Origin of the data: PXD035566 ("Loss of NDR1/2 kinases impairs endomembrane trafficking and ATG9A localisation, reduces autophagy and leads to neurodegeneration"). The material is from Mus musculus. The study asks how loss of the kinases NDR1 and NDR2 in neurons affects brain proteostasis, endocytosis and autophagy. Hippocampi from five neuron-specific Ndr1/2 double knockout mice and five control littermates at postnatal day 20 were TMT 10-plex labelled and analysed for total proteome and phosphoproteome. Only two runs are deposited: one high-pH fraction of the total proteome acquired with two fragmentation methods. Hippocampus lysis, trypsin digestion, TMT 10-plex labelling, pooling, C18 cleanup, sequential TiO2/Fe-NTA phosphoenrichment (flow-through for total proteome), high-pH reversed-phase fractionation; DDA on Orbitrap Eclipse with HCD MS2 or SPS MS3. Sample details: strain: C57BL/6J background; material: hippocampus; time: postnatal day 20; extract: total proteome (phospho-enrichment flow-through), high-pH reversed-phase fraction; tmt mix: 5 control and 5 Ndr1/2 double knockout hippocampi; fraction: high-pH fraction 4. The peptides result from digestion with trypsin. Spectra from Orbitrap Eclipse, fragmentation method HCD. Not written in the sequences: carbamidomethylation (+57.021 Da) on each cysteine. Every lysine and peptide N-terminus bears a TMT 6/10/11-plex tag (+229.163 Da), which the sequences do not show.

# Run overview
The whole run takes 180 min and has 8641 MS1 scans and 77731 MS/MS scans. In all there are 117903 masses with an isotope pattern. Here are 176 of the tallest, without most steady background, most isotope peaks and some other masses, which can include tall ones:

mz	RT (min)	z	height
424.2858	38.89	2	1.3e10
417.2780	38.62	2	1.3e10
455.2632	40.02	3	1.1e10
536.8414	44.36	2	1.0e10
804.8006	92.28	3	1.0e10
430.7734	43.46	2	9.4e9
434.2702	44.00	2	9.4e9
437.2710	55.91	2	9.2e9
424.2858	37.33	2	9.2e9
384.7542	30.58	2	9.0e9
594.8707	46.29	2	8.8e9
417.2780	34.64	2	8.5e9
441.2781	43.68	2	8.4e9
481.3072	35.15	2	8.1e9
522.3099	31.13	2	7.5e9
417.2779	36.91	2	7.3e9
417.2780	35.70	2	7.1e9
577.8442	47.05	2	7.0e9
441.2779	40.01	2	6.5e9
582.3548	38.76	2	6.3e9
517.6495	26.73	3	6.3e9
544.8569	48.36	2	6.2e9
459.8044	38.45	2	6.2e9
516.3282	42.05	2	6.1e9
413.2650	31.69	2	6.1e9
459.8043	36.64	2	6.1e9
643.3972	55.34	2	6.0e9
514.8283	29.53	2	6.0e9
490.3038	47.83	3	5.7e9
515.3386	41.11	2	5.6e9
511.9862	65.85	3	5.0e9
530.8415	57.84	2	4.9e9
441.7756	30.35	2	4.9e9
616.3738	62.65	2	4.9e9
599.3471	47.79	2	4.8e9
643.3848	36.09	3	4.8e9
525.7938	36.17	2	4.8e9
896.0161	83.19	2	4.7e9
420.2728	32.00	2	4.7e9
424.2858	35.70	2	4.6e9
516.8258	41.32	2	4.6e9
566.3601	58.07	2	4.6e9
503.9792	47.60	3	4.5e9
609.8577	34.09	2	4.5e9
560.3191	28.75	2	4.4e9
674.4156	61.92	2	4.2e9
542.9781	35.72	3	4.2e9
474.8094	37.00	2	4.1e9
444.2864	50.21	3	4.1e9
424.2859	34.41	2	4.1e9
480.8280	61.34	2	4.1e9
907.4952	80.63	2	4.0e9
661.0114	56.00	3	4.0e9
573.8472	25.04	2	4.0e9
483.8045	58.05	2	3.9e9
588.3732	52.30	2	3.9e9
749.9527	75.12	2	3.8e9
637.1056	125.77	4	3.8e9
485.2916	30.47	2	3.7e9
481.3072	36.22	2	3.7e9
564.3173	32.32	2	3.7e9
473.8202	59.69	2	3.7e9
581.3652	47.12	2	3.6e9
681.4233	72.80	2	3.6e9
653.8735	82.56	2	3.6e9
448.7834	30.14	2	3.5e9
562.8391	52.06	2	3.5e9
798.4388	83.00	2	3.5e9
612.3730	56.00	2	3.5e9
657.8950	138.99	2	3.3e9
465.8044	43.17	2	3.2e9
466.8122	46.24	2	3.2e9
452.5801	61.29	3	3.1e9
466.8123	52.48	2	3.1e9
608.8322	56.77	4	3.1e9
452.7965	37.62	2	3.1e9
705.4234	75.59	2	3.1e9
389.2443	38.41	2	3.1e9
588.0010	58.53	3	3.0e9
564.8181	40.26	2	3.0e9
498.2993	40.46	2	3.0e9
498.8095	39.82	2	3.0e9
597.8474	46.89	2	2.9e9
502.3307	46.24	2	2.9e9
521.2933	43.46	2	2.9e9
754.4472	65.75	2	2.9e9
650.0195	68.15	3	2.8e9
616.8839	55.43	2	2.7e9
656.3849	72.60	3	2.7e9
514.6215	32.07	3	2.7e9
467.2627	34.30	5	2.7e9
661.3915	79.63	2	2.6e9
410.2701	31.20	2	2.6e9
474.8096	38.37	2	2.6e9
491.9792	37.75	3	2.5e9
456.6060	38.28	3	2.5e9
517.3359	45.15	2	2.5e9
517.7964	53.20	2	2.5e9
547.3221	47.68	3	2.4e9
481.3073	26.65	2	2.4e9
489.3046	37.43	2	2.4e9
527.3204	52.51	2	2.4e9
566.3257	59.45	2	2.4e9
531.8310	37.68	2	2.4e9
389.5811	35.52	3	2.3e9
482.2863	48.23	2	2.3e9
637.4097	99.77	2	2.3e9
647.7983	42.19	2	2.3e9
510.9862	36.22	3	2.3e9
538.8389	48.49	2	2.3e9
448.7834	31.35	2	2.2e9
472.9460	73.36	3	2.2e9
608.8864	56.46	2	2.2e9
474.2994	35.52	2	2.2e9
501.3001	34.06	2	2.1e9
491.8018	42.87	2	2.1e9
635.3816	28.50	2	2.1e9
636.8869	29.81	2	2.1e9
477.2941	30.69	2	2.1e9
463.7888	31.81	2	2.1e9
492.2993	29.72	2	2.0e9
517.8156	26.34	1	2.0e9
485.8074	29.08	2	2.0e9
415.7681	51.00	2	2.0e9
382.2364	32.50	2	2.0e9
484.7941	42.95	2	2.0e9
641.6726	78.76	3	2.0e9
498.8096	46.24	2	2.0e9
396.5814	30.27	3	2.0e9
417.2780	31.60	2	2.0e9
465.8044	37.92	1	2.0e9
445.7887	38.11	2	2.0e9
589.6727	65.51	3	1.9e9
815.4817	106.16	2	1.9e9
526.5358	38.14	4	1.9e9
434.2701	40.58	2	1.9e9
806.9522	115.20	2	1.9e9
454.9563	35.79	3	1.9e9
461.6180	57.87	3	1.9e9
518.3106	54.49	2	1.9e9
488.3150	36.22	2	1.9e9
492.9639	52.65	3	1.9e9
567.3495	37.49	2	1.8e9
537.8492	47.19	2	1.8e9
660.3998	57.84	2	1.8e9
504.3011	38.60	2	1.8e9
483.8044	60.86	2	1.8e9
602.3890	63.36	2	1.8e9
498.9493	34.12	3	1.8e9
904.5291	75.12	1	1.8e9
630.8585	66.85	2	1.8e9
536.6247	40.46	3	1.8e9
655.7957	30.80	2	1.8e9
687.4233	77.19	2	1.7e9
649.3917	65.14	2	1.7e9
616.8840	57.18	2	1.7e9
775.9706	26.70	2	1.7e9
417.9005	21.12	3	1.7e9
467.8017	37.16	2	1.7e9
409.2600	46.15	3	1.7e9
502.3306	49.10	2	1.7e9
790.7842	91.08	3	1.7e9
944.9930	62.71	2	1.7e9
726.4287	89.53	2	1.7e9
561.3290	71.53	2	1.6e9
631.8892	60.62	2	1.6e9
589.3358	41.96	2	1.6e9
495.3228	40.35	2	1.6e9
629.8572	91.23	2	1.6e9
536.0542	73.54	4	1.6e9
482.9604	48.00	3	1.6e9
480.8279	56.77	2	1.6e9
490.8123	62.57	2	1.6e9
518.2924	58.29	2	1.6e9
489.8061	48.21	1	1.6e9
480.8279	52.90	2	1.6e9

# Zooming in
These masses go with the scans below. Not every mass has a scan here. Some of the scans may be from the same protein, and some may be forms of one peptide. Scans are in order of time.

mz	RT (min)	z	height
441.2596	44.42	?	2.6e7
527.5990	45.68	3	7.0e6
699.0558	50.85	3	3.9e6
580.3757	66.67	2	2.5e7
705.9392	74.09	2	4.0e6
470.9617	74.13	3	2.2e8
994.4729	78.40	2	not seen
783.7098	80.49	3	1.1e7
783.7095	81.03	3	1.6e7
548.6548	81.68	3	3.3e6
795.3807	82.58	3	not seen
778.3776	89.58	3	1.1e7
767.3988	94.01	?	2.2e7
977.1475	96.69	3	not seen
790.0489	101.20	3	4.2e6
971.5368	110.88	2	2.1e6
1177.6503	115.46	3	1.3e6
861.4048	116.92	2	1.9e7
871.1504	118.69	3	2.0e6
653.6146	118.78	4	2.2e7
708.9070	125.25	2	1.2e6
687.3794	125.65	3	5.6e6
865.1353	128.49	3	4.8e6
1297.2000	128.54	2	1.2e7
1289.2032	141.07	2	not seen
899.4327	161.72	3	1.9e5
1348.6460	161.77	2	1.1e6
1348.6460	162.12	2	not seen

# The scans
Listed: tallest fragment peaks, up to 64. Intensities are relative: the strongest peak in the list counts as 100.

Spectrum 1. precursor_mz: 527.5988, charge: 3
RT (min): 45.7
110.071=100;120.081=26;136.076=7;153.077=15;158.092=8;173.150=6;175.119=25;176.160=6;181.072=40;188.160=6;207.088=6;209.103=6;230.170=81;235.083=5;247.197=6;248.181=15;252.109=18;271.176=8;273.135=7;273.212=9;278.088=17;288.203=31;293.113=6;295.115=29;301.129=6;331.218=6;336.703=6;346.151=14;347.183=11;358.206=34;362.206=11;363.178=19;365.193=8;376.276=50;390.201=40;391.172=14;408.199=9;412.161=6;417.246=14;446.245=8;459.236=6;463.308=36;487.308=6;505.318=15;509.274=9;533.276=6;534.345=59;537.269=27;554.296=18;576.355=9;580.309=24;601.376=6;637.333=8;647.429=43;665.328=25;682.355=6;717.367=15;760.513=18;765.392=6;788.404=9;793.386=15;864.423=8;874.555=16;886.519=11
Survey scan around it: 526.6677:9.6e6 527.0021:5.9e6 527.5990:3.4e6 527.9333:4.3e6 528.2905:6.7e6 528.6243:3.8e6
Ranked matches:
- CFQQAHYEIR: firm, 99%
From: CRK SH3-binding GNRP (Rapgef1, Q3UHC1)
Assigned peaks:
  175.119 y(1)
  288.203 y(2)
  417.246 y(3)
  580.309 y(4)
  717.367 y(5)
  788.404 y(6)
  390.201 b(1)
  537.269 b(2)
  665.328 b(3)
  793.386 b(4)
  864.423 b(5)
  158.092 y(1)-NH3
  271.176 y(2)-NH3
  362.206 a(1)
  509.274 a(2)
  637.333 a(3)
  765.392 a(4)
  110.071 imm. H
  120.081 imm. F
  136.076 imm. Y
  230.170 whole tag

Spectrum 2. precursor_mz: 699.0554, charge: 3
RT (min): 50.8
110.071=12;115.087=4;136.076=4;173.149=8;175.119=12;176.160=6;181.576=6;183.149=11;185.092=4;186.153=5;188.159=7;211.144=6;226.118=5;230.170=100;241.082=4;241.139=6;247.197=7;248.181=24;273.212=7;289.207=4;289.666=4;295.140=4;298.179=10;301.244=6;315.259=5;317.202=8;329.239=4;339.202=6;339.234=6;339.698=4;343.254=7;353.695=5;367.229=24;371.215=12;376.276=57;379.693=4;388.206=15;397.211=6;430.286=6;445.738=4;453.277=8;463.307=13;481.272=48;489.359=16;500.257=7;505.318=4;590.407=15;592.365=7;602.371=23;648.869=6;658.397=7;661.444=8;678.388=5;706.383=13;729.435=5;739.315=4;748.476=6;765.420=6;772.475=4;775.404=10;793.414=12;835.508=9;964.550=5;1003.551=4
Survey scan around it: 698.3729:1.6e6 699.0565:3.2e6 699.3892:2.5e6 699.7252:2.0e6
Ranked matches:
- HNPQSPLQESSATLK: firm, 99%
From: Protein deacetylase HDAC6 (Hdac6, Q9Z2V5)
Assigned peaks:
  376.276 y(1)
  489.359 y(2)
  590.407 y(3)
  661.444 y(4)
  748.476 y(5)
  835.508 y(6)
  964.550 y(7)
  367.229 b(1)
  481.272 b(2)
  241.139 b(2) 2+
  289.666 b(3) 2+
  706.383 b(4)
  353.695 b(4) 2+
  793.414 b(5)
  397.211 b(5) 2+
  445.738 b(6) 2+
  1003.551 b(7)
  775.404 b(5)-H2O
  388.206 b(5)-H2O 2+
  339.234 a(1)
  453.277 a(2)
  678.388 a(4)
  765.420 a(5)
  183.149 internal-PL-CO
  185.092 internal-SP
  211.144 internal-PL
  226.118 internal-PQ
  339.202 internal-PLQ
  110.071 imm. H
  230.170 whole tag

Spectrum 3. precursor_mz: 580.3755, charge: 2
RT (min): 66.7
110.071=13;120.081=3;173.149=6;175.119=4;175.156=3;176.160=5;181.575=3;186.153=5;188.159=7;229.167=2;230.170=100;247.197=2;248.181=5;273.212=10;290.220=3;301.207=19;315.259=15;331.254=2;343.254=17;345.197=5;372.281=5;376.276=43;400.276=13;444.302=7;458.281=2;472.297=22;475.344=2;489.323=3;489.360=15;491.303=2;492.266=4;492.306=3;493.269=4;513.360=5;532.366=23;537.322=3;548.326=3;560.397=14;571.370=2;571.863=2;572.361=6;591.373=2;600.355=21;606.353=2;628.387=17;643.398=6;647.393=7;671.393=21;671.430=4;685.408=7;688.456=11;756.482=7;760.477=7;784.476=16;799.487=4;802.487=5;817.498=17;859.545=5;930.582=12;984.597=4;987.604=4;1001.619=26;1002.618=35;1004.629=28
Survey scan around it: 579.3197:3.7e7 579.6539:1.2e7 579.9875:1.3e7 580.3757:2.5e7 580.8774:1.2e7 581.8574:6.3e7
Ranked matches:
- AVLDGVK: firm, 99%
From: CRK SH3-binding GNRP (Rapgef1, Q3UHC1)
Assigned peaks:
  376.276 y(1)
  475.344 y(2)
  532.366 y(3)
  647.393 y(4)
  760.477 y(5)
  859.545 y(6)
  301.207 b(1)
  400.276 b(2)
  513.360 b(3)
  628.387 b(4)
  685.408 b(5)
  784.476 b(6)
  273.212 a(1)
  372.281 a(2)
  756.482 a(6)
  571.370 precursor-H2O 2+
  571.863 precursor-NH3 2+
  230.170 whole tag

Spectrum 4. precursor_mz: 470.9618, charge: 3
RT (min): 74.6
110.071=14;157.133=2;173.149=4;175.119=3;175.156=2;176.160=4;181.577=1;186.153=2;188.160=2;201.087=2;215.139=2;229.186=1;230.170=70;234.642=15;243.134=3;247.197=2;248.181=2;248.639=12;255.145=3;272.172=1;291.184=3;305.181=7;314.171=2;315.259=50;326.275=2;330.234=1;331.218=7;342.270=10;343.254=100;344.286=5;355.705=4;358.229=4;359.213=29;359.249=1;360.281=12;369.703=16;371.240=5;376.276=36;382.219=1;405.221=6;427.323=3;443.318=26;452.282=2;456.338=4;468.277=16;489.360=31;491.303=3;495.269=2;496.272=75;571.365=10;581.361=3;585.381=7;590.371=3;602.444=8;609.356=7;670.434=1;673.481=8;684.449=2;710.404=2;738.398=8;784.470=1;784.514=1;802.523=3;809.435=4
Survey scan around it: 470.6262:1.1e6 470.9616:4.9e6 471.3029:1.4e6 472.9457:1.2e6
Ranked matches:
- EHLEALLK: firm, 99%
From: Conserved oligomeric Golgi complex subunit 6 (Cog6, Q8R3I3)
Assigned peaks:
  376.276 y(1)
  489.360 y(2)
  602.444 y(3)
  673.481 y(4)
  802.523 y(5)
  359.213 b(1)
  496.272 b(2)
  248.639 b(2) 2+
  609.356 b(3)
  305.181 b(3) 2+
  738.398 b(4)
  369.703 b(4) 2+
  809.435 b(5)
  405.221 b(5) 2+
  359.249 y(1)-NH3
  784.514 y(5)-H2O
  331.218 a(1)
  468.277 a(2)
  581.361 a(3)
  710.404 a(4)
  201.087 internal-EA
  215.139 internal-LE-CO
  243.134 internal-LE
  314.171 internal-LEA
  110.071 imm. H
  230.170 whole tag

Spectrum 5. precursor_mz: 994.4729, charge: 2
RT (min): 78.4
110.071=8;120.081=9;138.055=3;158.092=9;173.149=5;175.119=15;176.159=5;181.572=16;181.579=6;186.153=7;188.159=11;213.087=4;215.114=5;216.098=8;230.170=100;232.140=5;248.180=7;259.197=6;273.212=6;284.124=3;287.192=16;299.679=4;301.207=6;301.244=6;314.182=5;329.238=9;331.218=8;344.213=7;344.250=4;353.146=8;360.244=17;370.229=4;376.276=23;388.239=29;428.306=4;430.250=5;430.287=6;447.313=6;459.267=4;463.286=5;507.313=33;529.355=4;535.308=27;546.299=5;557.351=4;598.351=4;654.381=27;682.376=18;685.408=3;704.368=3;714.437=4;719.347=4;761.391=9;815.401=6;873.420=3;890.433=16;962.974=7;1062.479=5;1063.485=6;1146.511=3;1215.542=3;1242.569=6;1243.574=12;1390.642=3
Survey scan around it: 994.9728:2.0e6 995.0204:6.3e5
Ranked matches:
- GTFFPM(ox)GDEGASSQVGR: firm, 99%
From: Protein deacetylase HDAC6 (Hdac6, Q9Z2V5)
Assigned peaks:
  175.119 y(1)
  232.140 y(2)
  459.267 y(4)
  546.299 y(5)
  704.368 y(7)
  761.391 y(8)
  890.433 y(9)
  1062.479 y(11)
  287.192 b(1)
  388.239 b(2)
  535.308 b(3)
  682.376 b(4)
  158.092 y(1)-NH3
  215.114 y(2)-NH3
  314.182 y(3)-NH3
  1242.569 y(13)-CH4SO
  370.229 b(2)-H2O
  259.197 a(1)
  360.244 a(2)
  507.313 a(3)
  654.381 a(4)
  216.098 internal-GAS
  120.081 imm. F
  230.170 whole tag
  1063.485 y(11) iso1

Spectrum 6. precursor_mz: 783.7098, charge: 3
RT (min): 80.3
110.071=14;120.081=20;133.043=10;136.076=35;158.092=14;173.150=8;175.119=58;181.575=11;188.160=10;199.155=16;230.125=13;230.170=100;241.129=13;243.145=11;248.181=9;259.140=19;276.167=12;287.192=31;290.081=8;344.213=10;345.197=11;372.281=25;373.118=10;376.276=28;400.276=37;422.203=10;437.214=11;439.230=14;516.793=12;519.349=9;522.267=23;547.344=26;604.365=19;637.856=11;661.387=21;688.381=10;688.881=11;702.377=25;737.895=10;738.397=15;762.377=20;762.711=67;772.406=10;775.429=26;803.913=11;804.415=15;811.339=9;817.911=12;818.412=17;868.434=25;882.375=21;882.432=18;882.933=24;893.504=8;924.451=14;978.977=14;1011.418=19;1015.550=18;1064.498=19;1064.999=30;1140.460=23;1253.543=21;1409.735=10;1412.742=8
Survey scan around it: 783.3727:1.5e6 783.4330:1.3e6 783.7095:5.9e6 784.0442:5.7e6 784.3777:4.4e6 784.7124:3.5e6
Ranked matches:
- GLFGGNTRIEEACEM(ox)YTR: firm, 99%
From: Beta-soluble NSF attachment protein (Napb, P28663)
Assigned peaks:
  175.119 y(1)
  276.167 y(2)
  439.230 y(3)
  287.192 b(1)
  400.276 b(2)
  547.344 b(3)
  604.365 b(4)
  661.387 b(5)
  775.429 b(6)
  516.793 b(8) 2+
  637.856 b(10) 2+
  702.377 b(11) 2+
  737.895 b(12) 2+
  817.911 b(13) 2+
  882.432 b(14) 2+
  158.092 y(1)-NH3
  259.140 y(2)-NH3
  422.203 y(3)-NH3
  522.267 y(4)-CH4SO
  811.339 y(6)-CH4SO
  882.375 y(7)-CH4SO
  1011.418 y(8)-CH4SO
  1140.460 y(9)-CH4SO
  1253.543 y(10)-CH4SO
  1015.550 b(8)-NH3
  372.281 a(2)
  519.349 a(3)
  762.377 precursor-CH4SO 3+
  120.081 imm. F
  133.043 imm. C(cam)
  136.076 imm. Y
  230.170 whole tag
  738.397 b(12) 2+ iso1
  818.412 b(13) 2+ iso1
  882.933 b(14) 2+ iso1

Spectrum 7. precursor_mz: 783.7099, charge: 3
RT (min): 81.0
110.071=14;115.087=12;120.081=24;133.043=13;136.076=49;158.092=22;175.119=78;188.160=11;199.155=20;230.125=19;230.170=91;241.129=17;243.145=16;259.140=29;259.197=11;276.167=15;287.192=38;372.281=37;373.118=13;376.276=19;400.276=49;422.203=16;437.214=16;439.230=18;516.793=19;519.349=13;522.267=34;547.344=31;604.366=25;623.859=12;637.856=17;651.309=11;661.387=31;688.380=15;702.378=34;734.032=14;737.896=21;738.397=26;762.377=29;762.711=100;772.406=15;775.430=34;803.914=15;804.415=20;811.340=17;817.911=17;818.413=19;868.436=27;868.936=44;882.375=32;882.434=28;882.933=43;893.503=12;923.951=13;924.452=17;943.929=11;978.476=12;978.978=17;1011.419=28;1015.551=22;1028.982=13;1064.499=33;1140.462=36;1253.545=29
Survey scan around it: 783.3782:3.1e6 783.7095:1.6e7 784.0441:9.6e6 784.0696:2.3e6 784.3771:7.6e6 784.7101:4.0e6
Same precursor as scan 6. Shared peaks include scan 6's b(10) 2+, b(11) 2+, b(12) 2+, b(13) 2+, b(14) 2+, y(1), y(2) and y(3).
Ranked matches:
- GLFGGNTRIEEACEM(ox)YTR: firm, 99%
From: Beta-soluble NSF attachment protein (Napb, P28663)
Assigned peaks:
  175.119 y(1)
  276.167 y(2)
  439.230 y(3)
  287.192 b(1)
  400.276 b(2)
  547.344 b(3)
  604.366 b(4)
  661.387 b(5)
  775.430 b(6)
  516.793 b(8) 2+
  637.856 b(10) 2+
  702.378 b(11) 2+
  737.896 b(12) 2+
  817.911 b(13) 2+
  882.434 b(14) 2+
  158.092 y(1)-NH3
  259.140 y(2)-NH3
  422.203 y(3)-NH3
  522.267 y(4)-CH4SO
  651.309 y(5)-CH4SO
  811.340 y(6)-CH4SO
  882.375 y(7)-CH4SO
  1011.419 y(8)-CH4SO
  1140.462 y(9)-CH4SO
  1253.545 y(10)-CH4SO
  1015.551 b(8)-NH3
  259.197 a(1)
  372.281 a(2)
  519.349 a(3)
  762.377 precursor-CH4SO 3+
  120.081 imm. F
  133.043 imm. C(cam)
  136.076 imm. Y
  230.170 whole tag
  738.397 b(12) 2+ iso1
  818.413 b(13) 2+ iso1
  882.933 b(14) 2+ iso1

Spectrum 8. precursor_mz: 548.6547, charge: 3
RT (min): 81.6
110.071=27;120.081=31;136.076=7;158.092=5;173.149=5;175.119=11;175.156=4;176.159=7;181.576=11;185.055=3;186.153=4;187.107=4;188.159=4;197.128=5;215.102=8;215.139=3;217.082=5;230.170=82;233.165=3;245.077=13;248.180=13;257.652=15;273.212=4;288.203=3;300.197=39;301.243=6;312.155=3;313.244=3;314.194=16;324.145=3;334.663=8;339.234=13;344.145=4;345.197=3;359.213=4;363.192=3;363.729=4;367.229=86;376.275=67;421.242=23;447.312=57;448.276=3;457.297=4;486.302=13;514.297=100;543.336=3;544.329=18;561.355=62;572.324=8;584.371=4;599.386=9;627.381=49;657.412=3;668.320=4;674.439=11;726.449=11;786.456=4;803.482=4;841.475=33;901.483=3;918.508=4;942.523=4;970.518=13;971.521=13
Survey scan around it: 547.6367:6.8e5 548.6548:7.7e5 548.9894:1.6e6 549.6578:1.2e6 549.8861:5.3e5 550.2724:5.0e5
Ranked matches:
- HFIVDELNAK: firm, 99%
From: Beta-soluble NSF attachment protein (Napb, P28663)
Assigned peaks:
  376.275 y(1)
  447.312 y(2)
  561.355 y(3)
  674.439 y(4)
  803.482 y(5)
  918.508 y(6)
  367.229 b(1)
  514.297 b(2)
  257.652 b(2) 2+
  627.381 b(3)
  314.194 b(3) 2+
  726.449 b(4)
  363.729 b(4) 2+
  841.475 b(5)
  421.242 b(5) 2+
  970.518 b(6)
  544.329 y(3)-NH3
  657.412 y(4)-NH3
  786.456 y(5)-NH3
  901.483 y(6)-NH3
  339.234 a(1)
  486.302 a(2)
  599.386 a(3)
  942.523 a(6)
  187.107 internal-VD-CO
  215.102 internal-VD
  217.082 internal-DE-CO
  245.077 internal-DE
  344.145 internal-VDE
  110.071 imm. H
  120.081 imm. F
  230.170 whole tag
  971.521 b(6) iso1

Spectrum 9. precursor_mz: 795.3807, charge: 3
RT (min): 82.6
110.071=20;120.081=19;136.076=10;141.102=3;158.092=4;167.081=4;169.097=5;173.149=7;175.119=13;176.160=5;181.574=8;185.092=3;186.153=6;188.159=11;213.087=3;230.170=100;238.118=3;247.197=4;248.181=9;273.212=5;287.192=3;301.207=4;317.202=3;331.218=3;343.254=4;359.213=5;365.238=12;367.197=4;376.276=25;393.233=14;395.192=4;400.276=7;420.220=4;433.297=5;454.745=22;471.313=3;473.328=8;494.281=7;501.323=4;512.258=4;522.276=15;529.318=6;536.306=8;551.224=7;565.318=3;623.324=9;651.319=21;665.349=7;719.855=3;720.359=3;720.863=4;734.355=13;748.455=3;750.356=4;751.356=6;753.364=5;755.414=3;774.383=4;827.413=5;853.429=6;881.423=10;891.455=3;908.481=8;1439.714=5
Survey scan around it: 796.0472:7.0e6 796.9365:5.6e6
Ranked matches:
- YEEM(ox)FPAFTDSRECK: firm, 99%
From: Beta-soluble NSF attachment protein (Napb, P28663)
Assigned peaks:
  376.276 y(1)
  536.306 y(2)
  665.349 y(3)
  908.481 y(5)
  454.745 y(5) 2+
  512.258 y(6) 2+
  1439.714 y(10)
  720.359 y(10) 2+
  393.233 b(1)
  522.276 b(2)
  651.319 b(3)
  891.455 y(5)-NH3
  734.355 b(4)-CH4SO
  881.423 b(5)-CH4SO
  365.238 a(1)
  494.281 a(2)
  623.324 a(3)
  120.081 imm. F
  136.076 imm. Y
  230.170 whole tag
  720.863 y(10) 2+ iso1

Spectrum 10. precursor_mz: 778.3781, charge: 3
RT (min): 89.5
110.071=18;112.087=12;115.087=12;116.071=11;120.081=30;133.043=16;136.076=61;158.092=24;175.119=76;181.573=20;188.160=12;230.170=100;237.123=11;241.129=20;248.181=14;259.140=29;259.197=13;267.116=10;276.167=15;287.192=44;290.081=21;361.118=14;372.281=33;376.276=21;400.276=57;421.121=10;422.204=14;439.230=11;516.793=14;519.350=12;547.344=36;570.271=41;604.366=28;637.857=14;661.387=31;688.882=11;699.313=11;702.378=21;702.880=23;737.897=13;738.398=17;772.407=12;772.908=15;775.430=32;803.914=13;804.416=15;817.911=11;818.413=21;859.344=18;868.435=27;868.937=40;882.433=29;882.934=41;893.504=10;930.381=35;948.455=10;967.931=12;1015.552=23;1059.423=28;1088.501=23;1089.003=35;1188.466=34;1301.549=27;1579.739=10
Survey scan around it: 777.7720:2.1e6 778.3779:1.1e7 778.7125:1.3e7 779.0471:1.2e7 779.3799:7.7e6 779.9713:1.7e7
Relative to scan 6, this peptide measures about 16.00 Da lighter. Recurring here: that scan's b(10) 2+, b(11) 2+, b(12) 2+, b(13) 2+, b(14) 2+, y(1), y(2) and y(3).
Ranked matches:
- GLFGGNTRIEEACEMYTR: firm, 99%
From: Beta-soluble NSF attachment protein (Napb, P28663)
Assigned peaks:
  175.119 y(1)
  276.167 y(2)
  439.230 y(3)
  570.271 y(4)
  699.313 y(5)
  859.344 y(6)
  930.381 y(7)
  1059.423 y(8)
  1188.466 y(9)
  1301.549 y(10)
  287.192 b(1)
  400.276 b(2)
  547.344 b(3)
  604.366 b(4)
  661.387 b(5)
  775.430 b(6)
  516.793 b(8) 2+
  637.857 b(10) 2+
  702.378 b(11) 2+
  737.897 b(12) 2+
  817.911 b(13) 2+
  882.433 b(14) 2+
  158.092 y(1)-NH3
  259.140 y(2)-NH3
  422.204 y(3)-NH3
  1015.552 b(8)-NH3
  259.197 a(1)
  372.281 a(2)
  519.350 a(3)
  290.081 internal-CE
  361.118 internal-EAC
  421.121 internal-CEM
  112.087 imm. R-NH3
  120.081 imm. F
  133.043 imm. C(cam)
  136.076 imm. Y
  230.170 whole tag
  702.880 b(11) 2+ iso1
  738.398 b(12) 2+ iso1
  818.413 b(13) 2+ iso1
  882.934 b(14) 2+ iso1

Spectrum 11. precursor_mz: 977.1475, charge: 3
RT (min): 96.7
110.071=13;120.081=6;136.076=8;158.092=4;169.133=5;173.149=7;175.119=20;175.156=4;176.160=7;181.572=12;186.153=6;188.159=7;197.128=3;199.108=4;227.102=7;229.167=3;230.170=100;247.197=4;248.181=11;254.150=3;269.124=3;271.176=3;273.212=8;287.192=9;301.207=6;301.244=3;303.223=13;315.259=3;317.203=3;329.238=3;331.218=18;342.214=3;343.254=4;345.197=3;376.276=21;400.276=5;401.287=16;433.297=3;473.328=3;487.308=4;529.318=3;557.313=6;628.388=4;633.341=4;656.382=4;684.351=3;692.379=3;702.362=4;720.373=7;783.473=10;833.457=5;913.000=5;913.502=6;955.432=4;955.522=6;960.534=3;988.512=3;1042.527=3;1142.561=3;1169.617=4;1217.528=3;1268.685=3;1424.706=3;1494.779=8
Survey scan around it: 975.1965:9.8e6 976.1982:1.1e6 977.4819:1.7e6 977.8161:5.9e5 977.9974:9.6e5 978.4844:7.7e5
Ranked matches:
- ATSGSSLPVGINRQDFDVECYTQR: good, 90%
From: CRK SH3-binding GNRP (Rapgef1, Q3UHC1)
Assigned peaks:
  175.119 y(1)
  955.432 y(7)
  1217.528 y(9)
  301.207 b(1)
  633.341 b(5)
  720.373 b(6)
  833.457 b(7)
  158.092 y(1)-NH3
  702.362 b(6)-H2O
  273.212 a(1)
  692.379 a(6)
  120.081 imm. F
  136.076 imm. Y
  230.170 whole tag

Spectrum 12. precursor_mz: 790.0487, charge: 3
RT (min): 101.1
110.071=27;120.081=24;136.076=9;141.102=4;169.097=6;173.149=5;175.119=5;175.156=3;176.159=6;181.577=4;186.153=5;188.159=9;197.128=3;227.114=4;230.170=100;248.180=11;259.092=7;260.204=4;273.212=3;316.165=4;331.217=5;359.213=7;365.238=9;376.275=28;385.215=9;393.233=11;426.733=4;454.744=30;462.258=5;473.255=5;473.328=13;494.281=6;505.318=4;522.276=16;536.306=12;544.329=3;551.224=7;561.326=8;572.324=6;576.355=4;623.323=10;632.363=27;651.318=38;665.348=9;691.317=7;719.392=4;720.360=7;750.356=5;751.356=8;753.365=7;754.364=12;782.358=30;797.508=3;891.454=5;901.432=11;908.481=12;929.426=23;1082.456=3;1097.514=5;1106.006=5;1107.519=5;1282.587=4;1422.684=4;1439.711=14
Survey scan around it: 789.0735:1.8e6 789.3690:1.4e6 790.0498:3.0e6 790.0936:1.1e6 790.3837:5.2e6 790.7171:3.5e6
Compared with scan 9, this peptide measures about 16.00 Da lighter. Recurring here: scan 9's b(3), y(1), y(2), y(3), y(5), y(5) 2+, y(10) and y(10) 2+.
Ranked matches:
- YEEMFPAFTDSRECK: firm, 99%
From: Beta-soluble NSF attachment protein (Napb, P28663)
Assigned peaks:
  376.275 y(1)
  536.306 y(2)
  665.348 y(3)
  908.481 y(5)
  454.744 y(5) 2+
  1439.711 y(10)
  720.360 y(10) 2+
  393.233 b(1)
  522.276 b(2)
  651.318 b(3)
  782.358 b(4)
  929.426 b(5)
  1097.514 b(7)
  891.454 y(5)-NH3
  1422.684 y(10)-NH3
  365.238 a(1)
  494.281 a(2)
  623.323 a(3)
  754.364 a(4)
  901.432 a(5)
  141.102 internal-PA-CO
  169.097 internal-PA
  259.092 internal-EE
  316.165 internal-FPA
  120.081 imm. F
  136.076 imm. Y
  230.170 whole tag

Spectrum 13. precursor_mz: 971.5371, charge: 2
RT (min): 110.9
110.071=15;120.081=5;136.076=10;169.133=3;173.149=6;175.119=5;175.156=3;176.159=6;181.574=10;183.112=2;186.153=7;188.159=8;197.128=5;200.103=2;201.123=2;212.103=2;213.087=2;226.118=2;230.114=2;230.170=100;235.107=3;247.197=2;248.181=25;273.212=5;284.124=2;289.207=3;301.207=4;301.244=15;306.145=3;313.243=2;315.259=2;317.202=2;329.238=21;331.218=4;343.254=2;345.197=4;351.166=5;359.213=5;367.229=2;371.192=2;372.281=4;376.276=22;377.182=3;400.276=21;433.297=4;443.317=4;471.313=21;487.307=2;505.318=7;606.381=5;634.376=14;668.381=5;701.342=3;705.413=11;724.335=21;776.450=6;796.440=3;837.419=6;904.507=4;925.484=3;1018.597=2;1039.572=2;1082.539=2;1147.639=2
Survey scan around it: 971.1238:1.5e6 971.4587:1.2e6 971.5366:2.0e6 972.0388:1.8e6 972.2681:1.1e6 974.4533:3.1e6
Ranked matches:
- VAAYAAQLEQYQ(deam)K: firm, 99%
From: Beta-soluble NSF attachment protein (Napb, P28663)
Assigned peaks:
  376.276 y(1)
  505.318 y(2)
  668.381 y(3)
  796.440 y(4)
  925.484 y(5)
  329.238 b(1)
  400.276 b(2)
  471.313 b(3)
  634.376 b(4)
  705.413 b(5)
  776.450 b(6)
  904.507 b(7)
  487.307 y(2)-H2O
  301.244 a(1)
  372.281 a(2)
  443.317 a(3)
  606.381 a(4)
  306.145 internal-AAY
  371.192 internal-QLE
  377.182 internal-AAYA
  136.076 imm. Y
  230.170 whole tag

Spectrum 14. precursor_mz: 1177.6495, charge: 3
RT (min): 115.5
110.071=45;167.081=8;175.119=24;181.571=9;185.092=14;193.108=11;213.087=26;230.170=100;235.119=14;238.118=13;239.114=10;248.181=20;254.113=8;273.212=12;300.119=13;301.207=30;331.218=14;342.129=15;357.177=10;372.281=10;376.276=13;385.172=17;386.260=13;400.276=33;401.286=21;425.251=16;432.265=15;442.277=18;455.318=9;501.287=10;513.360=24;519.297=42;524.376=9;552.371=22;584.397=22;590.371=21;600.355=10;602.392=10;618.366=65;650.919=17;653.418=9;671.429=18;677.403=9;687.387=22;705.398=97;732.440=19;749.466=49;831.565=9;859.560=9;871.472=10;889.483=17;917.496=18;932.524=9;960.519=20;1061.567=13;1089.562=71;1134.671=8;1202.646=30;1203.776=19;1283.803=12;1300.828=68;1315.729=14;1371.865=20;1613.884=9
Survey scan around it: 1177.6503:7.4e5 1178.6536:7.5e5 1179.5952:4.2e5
Ranked matches:
- TTSVSPSAELLPDSTSEEVAPPKPPLPGIR: firm, 99%
From: CRK SH3-binding GNRP (Rapgef1, Q3UHC1)
Assigned peaks:
  175.119 y(1)
  442.277 y(4)
  749.466 y(7)
  1203.776 y(9)
  602.392 y(9) 2+
  1300.828 y(10)
  650.919 y(10) 2+
  1371.865 y(11)
  331.218 b(1)
  432.265 b(2)
  519.297 b(3)
  618.366 b(4)
  705.398 b(5)
  889.483 b(7)
  960.519 b(8)
  1089.562 b(9)
  1202.646 b(10)
  1315.729 b(11)
  425.251 y(4)-NH3
  732.440 y(7)-NH3
  1283.803 y(10)-NH3
  501.287 b(3)-H2O
  600.355 b(4)-H2O
  687.387 b(5)-H2O
  871.472 b(7)-H2O
  590.371 a(4)
  677.403 a(5)
  932.524 a(8)
  1061.567 a(9)
  167.081 internal-SP-H2O
  185.092 internal-SP
  213.087 internal-PD
  300.119 internal-PDS
  385.172 internal-PSAE
  455.318 internal-PK
  552.371 internal-PPK
  859.560 internal-PPKPPL
  230.170 whole tag
Likely co-fragmented peptide: AVLASMDNENM(ox)HTPDIGGQGTTSQAIQDIIR/3 at m/z 1176.91, with b(2) 400.276, y(3) 401.286, b(3) 513.360, b(4) 584.397, b(5) 671.429, b(7) 917.496

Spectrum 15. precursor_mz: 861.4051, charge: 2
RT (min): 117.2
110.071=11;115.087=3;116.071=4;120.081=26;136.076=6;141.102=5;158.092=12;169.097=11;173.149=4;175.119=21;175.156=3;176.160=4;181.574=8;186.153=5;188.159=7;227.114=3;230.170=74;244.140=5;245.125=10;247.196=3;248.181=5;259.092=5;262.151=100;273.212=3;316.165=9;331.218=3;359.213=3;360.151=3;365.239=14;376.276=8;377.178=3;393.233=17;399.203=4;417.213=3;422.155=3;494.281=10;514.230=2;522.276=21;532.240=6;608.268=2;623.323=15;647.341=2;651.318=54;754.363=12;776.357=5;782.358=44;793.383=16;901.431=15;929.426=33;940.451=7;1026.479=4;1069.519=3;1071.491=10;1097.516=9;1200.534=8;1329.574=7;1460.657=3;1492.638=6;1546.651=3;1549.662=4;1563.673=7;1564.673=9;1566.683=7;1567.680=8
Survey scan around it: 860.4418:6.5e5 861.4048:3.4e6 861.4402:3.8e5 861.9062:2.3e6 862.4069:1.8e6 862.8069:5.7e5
Relative to scan 12, the neutral mass is about 646.33 Da lighter. Shared peaks include that scan's b(1), b(2), b(3), b(4), b(5) and b(7). Shifted by that mass: that scan's y(5) to 262.151 (y(2) here), y(10) to 793.383 (y(7) here).
Ranked matches:
- YEEMFPAFTDSR: firm, 99%
From: Beta-soluble NSF attachment protein (Napb, P28663)
Assigned peaks:
  175.119 y(1)
  262.151 y(2)
  377.178 y(3)
  793.383 y(7)
  940.451 y(8)
  1071.491 y(9)
  1200.534 y(10)
  1329.574 y(11)
  393.233 b(1)
  522.276 b(2)
  651.318 b(3)
  782.358 b(4)
  929.426 b(5)
  1026.479 b(6)
  1097.516 b(7)
  1460.657 b(10)
  158.092 y(1)-NH3
  244.140 y(2)-H2O
  245.125 y(2)-NH3
  360.151 y(3)-NH3
  608.268 y(5)-NH3
  776.357 y(7)-NH3
  365.239 a(1)
  494.281 a(2)
  623.323 a(3)
  754.363 a(4)
  901.431 a(5)
  1069.519 a(7)
  141.102 internal-PA-CO
  169.097 internal-PA
  259.092 internal-EE
  316.165 internal-FPA
  417.213 internal-PAFT
  532.240 internal-PAFTD
  120.081 imm. F
  136.076 imm. Y
  230.170 whole tag

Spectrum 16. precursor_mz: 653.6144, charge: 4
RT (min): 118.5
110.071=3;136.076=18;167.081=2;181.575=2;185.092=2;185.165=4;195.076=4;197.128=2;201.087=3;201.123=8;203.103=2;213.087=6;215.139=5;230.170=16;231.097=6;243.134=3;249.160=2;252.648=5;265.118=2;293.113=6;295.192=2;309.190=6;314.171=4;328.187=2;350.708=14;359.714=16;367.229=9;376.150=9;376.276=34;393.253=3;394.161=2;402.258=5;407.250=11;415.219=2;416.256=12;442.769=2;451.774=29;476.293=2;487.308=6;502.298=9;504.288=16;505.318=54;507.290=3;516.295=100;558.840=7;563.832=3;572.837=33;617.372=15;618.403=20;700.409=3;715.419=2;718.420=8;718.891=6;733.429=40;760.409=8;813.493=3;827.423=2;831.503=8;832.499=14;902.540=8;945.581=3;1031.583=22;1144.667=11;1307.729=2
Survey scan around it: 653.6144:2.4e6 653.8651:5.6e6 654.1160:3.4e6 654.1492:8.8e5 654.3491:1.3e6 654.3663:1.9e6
Ranked matches:
- HHITIAEIYETELVDIEK: firm, 99%
From: Beta-soluble NSF attachment protein (Napb, P28663)
Assigned peaks:
  376.276 y(1)
  505.318 y(2)
  618.403 y(3)
  733.429 y(4)
  832.499 y(5)
  945.581 y(6)
  367.229 b(1)
  504.288 b(2)
  252.648 b(2) 2+
  617.372 b(3)
  309.190 b(3) 2+
  718.420 b(4)
  359.714 b(4) 2+
  831.503 b(5)
  416.256 b(5) 2+
  902.540 b(6)
  451.774 b(6) 2+
  1031.583 b(7)
  516.295 b(7) 2+
  1144.667 b(8)
  572.837 b(8) 2+
  1307.729 b(9)
  718.891 b(10) 2+
  487.308 y(2)-H2O
  715.419 y(4)-H2O
  700.409 b(4)-H2O
  350.708 b(4)-H2O 2+
  813.493 b(5)-H2O
  407.250 b(5)-H2O 2+
  442.769 b(6)-H2O 2+
  507.290 b(7)-H2O 2+
  563.832 b(8)-H2O 2+
  760.409 b(11)-H2O 2+
  476.293 a(2)
  197.128 internal-IT-H2O
  201.087 internal-AE
  203.103 internal-ET-CO
  213.087 internal-ET-H2O
  215.139 internal-IT
  231.097 internal-ET
  243.134 internal-EI
  265.118 internal-YE-CO
  293.113 internal-YE
  314.171 internal-IAE
  328.187 internal-LVD
  376.150 internal-YET-H2O
  394.161 internal-YET
  415.219 internal-TIAE
  110.071 imm. H
  136.076 imm. Y
  230.170 whole tag

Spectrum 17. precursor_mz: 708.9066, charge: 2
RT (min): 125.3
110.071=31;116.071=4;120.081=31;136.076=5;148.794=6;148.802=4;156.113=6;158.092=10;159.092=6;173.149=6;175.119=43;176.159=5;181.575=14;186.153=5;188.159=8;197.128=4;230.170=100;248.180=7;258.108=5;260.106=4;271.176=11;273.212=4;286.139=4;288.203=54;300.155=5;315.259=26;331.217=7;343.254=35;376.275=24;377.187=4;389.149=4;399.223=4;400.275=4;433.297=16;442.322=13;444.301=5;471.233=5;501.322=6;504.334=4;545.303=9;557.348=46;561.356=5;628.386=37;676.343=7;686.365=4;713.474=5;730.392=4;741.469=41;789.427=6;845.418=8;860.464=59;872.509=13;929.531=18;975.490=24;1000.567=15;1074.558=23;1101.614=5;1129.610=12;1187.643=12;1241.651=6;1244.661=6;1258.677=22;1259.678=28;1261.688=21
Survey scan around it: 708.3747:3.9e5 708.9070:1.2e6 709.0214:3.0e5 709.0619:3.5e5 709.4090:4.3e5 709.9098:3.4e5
Ranked matches:
- LVDALMGAEIR: firm, 99%
From: Protein deacetylase HDAC6 (Hdac6, Q9Z2V5)
Assigned peaks:
  175.119 y(1)
  288.203 y(2)
  545.303 y(5)
  676.343 y(6)
  789.427 y(7)
  860.464 y(8)
  975.490 y(9)
  1074.558 y(10)
  343.254 b(1)
  442.322 b(2)
  557.348 b(3)
  628.386 b(4)
  741.469 b(5)
  872.509 b(6)
  929.531 b(7)
  1000.567 b(8)
  1129.610 b(9)
  158.092 y(1)-NH3
  271.176 y(2)-NH3
  315.259 a(1)
  713.474 a(5)
  1101.614 a(9)
  258.108 internal-GAE
  260.106 internal-MGA
  286.139 internal-VDA
  300.155 internal-DAL
  389.149 internal-MGAE
  399.223 internal-VDAL
  230.170 whole tag

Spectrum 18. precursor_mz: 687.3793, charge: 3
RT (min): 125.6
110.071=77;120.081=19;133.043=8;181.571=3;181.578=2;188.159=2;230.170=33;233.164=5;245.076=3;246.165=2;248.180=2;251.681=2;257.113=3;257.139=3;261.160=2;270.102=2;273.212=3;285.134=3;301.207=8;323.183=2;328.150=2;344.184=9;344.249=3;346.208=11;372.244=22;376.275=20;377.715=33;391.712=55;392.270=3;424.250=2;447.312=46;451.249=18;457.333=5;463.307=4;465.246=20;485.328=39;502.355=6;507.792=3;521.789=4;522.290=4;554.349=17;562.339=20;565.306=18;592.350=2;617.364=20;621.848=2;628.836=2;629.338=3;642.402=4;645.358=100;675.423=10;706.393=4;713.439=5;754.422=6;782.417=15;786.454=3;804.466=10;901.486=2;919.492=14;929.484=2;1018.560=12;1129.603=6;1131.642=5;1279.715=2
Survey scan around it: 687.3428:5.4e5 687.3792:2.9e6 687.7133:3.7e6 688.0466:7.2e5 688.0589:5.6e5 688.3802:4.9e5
Ranked matches:
- AALCHFIVDELN(deam)AK: firm, 99%
From: Beta-soluble NSF attachment protein (Napb, P28663)
Assigned peaks:
  376.275 y(1)
  447.312 y(2)
  562.339 y(3)
  675.423 y(4)
  804.466 y(5)
  919.492 y(6)
  1018.560 y(7)
  1131.642 y(8)
  301.207 b(1)
  372.244 b(2)
  485.328 b(3)
  645.358 b(4)
  782.417 b(5)
  391.712 b(5) 2+
  929.484 b(6)
  465.246 b(6) 2+
  521.789 b(7) 2+
  628.836 b(9) 2+
  786.454 y(5)-H2O
  901.486 y(6)-H2O
  451.249 y(6)-H2O 2+
  273.212 a(1)
  344.249 a(2)
  457.333 a(3)
  617.364 a(4)
  754.422 a(5)
  233.164 internal-FI-CO
  245.076 internal-DE
  257.139 internal-HF-CO
  261.160 internal-FI
  285.134 internal-HF
  110.071 imm. H
  120.081 imm. F
  133.043 imm. C(cam)
  230.170 whole tag
  522.290 b(7) 2+ iso1
  629.338 b(9) 2+ iso1

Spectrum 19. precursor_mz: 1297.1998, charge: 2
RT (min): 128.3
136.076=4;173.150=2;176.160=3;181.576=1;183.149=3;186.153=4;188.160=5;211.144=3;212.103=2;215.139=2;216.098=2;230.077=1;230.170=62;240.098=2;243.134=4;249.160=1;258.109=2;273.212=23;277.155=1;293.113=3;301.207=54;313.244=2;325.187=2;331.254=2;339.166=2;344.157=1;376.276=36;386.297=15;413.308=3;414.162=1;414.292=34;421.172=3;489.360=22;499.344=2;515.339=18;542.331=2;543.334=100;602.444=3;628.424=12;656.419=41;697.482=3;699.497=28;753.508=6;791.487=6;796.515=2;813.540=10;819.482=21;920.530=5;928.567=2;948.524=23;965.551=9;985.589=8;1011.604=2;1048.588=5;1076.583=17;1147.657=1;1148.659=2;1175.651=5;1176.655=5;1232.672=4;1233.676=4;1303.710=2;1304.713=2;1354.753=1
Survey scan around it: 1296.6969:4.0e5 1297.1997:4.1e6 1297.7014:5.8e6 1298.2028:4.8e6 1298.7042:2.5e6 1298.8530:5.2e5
Ranked matches:
- AIEIYEQVGANTM(ox)DNPLLK: firm, 99%
From: Beta-soluble NSF attachment protein (Napb, P28663)
Assigned peaks:
  376.276 y(1)
  489.360 y(2)
  602.444 y(3)
  699.497 y(4)
  813.540 y(5)
  928.567 y(6)
  1176.655 y(8)
  301.207 b(1)
  414.292 b(2)
  543.334 b(3)
  656.419 b(4)
  819.482 b(5)
  948.524 b(6)
  1076.583 b(7)
  1175.651 b(8)
  1232.672 b(9)
  1303.710 b(10)
  796.515 y(5)-NH3
  1011.604 y(7)-CH4SO
  1354.753 y(11)-CH4SO
  273.212 a(1)
  386.297 a(2)
  515.339 a(3)
  628.424 a(4)
  791.487 a(5)
  920.530 a(6)
  1048.588 a(7)
  1147.657 a(8)
  183.149 internal-PL-CO
  211.144 internal-PL
  212.103 internal-NP
  215.139 internal-IE-CO
  216.098 internal-NT
  230.077 internal-DN
  240.098 internal-EQ-H2O
  243.134 internal-IE
  249.160 internal-IY-CO
  258.109 internal-EQ
  277.155 internal-IY
  293.113 internal-YE
  325.187 internal-NPL
  344.157 internal-GANT
  421.172 internal-YEQ
  136.076 imm. Y
  230.170 whole tag
  1148.659 a(8) iso1
  1233.676 b(9) iso1
  1304.713 b(10) iso1

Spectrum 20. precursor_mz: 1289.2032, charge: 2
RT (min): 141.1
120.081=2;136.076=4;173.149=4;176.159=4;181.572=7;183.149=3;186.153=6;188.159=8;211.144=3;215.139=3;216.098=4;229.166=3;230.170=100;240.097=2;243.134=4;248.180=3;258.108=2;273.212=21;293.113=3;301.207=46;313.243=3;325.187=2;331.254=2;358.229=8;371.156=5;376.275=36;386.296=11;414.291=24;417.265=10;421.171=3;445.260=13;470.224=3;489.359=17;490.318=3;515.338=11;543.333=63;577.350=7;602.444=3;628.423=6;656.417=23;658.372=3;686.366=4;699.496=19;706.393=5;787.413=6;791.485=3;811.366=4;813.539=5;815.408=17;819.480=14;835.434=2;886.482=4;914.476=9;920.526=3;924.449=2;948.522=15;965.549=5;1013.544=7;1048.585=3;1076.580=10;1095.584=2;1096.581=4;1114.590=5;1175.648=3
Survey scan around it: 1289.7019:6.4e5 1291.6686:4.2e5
Against scan 19, this peptide measures about 15.99 Da lighter. The peaks in common include that scan's b(6), b(7), b(8), y(1), y(2), y(3), y(4) and y(5).
Ranked matches:
- AIEIYEQVGANTMDNPLLK: firm, 99%
From: Beta-soluble NSF attachment protein (Napb, P28663)
Assigned peaks:
  376.275 y(1)
  489.359 y(2)
  602.444 y(3)
  699.496 y(4)
  813.539 y(5)
  301.207 b(1)
  414.291 b(2)
  543.333 b(3)
  656.417 b(4)
  819.480 b(5)
  948.522 b(6)
  1076.580 b(7)
  1175.648 b(8)
  273.212 a(1)
  386.296 a(2)
  515.338 a(3)
  628.423 a(4)
  791.485 a(5)
  920.526 a(6)
  1048.585 a(7)
  183.149 internal-PL-CO
  211.144 internal-PL
  215.139 internal-IE-CO
  216.098 internal-NT
  240.097 internal-EQ-H2O
  243.134 internal-IE
  258.108 internal-EQ
  293.113 internal-YE
  325.187 internal-NPL
  421.171 internal-YEQ
  136.076 imm. Y
  230.170 whole tag

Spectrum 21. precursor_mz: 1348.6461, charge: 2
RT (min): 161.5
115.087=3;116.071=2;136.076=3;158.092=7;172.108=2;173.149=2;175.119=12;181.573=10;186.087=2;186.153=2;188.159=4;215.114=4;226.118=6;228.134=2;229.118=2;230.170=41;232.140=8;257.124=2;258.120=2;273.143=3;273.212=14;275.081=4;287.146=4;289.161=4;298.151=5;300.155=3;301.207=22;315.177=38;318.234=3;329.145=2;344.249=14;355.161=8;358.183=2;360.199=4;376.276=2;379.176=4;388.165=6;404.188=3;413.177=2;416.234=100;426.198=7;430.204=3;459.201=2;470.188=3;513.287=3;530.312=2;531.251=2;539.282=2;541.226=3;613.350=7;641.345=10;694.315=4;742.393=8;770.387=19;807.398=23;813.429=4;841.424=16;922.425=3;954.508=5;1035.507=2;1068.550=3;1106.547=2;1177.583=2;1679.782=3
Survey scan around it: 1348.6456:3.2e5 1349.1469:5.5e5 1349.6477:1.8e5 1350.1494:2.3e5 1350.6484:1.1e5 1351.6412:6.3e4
Ranked matches:
- ADPQEAINCLNAAIDIYTDM(ox)GR: firm, 99%
From: Beta-soluble NSF attachment protein (Napb, P28663)
Assigned peaks:
  175.119 y(1)
  232.140 y(2)
  379.176 y(3)
  301.207 b(1)
  416.234 b(2)
  513.287 b(3)
  641.345 b(4)
  770.387 b(5)
  841.424 b(6)
  954.508 b(7)
  1068.550 b(8)
  158.092 y(1)-NH3
  215.114 y(2)-NH3
  315.177 y(3)-CH4SO
  430.204 y(4)-CH4SO
  531.251 y(5)-CH4SO
  694.315 y(6)-CH4SO
  807.398 y(7)-CH4SO
  922.425 y(8)-CH4SO
  1035.507 y(9)-CH4SO
  1106.547 y(10)-CH4SO
  1177.583 y(11)-CH4SO
  273.212 a(1)
  613.350 a(4)
  742.393 a(5)
  813.429 a(6)
  186.087 internal-NA
  226.118 internal-PQ
  228.134 internal-IN
  229.118 internal-ID
  257.124 internal-NAA
  275.081 internal-NC
  300.155 internal-AID
  329.145 internal-QEA
  355.161 internal-PQE
  388.165 internal-INC
  426.198 internal-PQEA
  459.201 internal-AINC
  470.188 internal-DPQE
  539.282 internal-PQEAI
  136.076 imm. Y
  230.170 whole tag

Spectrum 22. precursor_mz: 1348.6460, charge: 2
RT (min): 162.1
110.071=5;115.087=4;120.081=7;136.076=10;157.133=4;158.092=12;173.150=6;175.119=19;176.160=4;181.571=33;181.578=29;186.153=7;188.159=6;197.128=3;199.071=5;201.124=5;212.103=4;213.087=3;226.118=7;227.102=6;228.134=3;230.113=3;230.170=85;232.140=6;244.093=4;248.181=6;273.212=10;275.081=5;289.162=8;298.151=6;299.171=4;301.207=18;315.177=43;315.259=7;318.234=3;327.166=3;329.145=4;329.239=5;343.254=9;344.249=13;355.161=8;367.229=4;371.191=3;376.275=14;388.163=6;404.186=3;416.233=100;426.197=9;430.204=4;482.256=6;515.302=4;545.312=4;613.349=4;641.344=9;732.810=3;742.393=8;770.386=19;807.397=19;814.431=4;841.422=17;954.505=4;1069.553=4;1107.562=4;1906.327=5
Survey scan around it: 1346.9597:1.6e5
The same precursor as scan 21. Shared peaks include that scan's b(1), b(2), b(4), b(5), b(6), b(7), y(1) and y(2).
Ranked matches:
- ADPQEAINCLNAAIDIYTDM(ox)GR: good, 90%
From: Beta-soluble NSF attachment protein (Napb, P28663)
Assigned peaks:
  175.119 y(1)
  232.140 y(2)
  301.207 b(1)
  416.233 b(2)
  641.344 b(4)
  770.386 b(5)
  841.422 b(6)
  954.505 b(7)
  158.092 y(1)-NH3
  315.177 y(3)-CH4SO
  430.204 y(4)-CH4SO
  807.397 y(7)-CH4SO
  273.212 a(1)
  613.349 a(4)
  742.393 a(5)
  299.171 internal-AIN
  329.145 internal-QEA
  355.161 internal-PQE
  371.191 internal-AAID
  388.163 internal-INC
  426.197 internal-PQEA
  136.076 imm. Y
  230.170 whole tag

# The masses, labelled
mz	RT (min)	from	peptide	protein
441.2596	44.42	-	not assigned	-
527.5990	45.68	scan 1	CFQQAHYEIR	Rapgef1
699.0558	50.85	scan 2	HNPQSPLQESSATLK	Hdac6
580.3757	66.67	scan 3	AVLDGVK	Rapgef1
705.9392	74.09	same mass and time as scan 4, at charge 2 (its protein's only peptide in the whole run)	EHLEALLK	Cog6 (rests on one peptide)
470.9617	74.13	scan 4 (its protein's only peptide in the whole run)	EHLEALLK	Cog6 (rests on one peptide)
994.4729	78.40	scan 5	GTFFPM(ox)GDEGASSQVGR	Hdac6
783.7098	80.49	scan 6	GLFGGNTRIEEACEM(ox)YTR	Napb
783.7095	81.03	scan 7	GLFGGNTRIEEACEM(ox)YTR	Napb
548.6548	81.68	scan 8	HFIVDELNAK	Napb
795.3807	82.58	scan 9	YEEM(ox)FPAFTDSRECK	Napb
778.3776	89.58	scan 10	GLFGGNTRIEEACEMYTR	Napb
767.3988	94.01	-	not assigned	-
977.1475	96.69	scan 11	ATSGSSLPVGINRQDFDVECYTQR	Rapgef1
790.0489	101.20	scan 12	YEEMFPAFTDSRECK	Napb
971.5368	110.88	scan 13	VAAYAAQLEQYQ(deam)K	Napb
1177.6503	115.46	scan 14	TTSVSPSAELLPDSTSEEVAPPKPPLPGIR	Rapgef1
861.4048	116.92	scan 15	YEEMFPAFTDSR	Napb
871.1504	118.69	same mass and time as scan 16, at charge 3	HHITIAEIYETELVDIEK	Napb
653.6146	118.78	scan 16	HHITIAEIYETELVDIEK	Napb
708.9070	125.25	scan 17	LVDALMGAEIR	Hdac6
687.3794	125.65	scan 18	AALCHFIVDELN(deam)AK	Napb
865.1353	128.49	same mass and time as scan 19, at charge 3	AIEIYEQVGANTM(ox)DNPLLK	Napb
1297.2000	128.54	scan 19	AIEIYEQVGANTM(ox)DNPLLK	Napb
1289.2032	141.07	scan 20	AIEIYEQVGANTMDNPLLK	Napb
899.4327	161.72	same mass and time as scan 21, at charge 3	ADPQEAINCLNAAIDIYTDM(ox)GR	Napb
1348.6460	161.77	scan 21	ADPQEAINCLNAAIDIYTDM(ox)GR	Napb
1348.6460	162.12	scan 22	ADPQEAINCLNAAIDIYTDM(ox)GR	Napb

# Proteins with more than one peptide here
- Scans 1, 3, 11 and 14: 4 peptides of CRK SH3-binding GNRP (Rapgef1, Q3UHC1). These scans cover residues 210-216, 263-292, 324-347 and 1171-1180 of its 1224 residues.
- Scans 2, 5 and 17: 3 peptides of Protein deacetylase HDAC6 (Hdac6, Q9Z2V5). These scans cover residues 17-31, 193-203 and 676-692 of its 1149 residues.
- Scans 6, 7, 8, 9, 10, 12, 13, 15, 16, 18, 19, 20, 21 and 22: 9 peptides of Beta-soluble NSF attachment protein (Napb, P28663). These scans cover residues 30-47, 95-116, 123-140, 168-199, 209-222 and 228-242 of its 298 residues.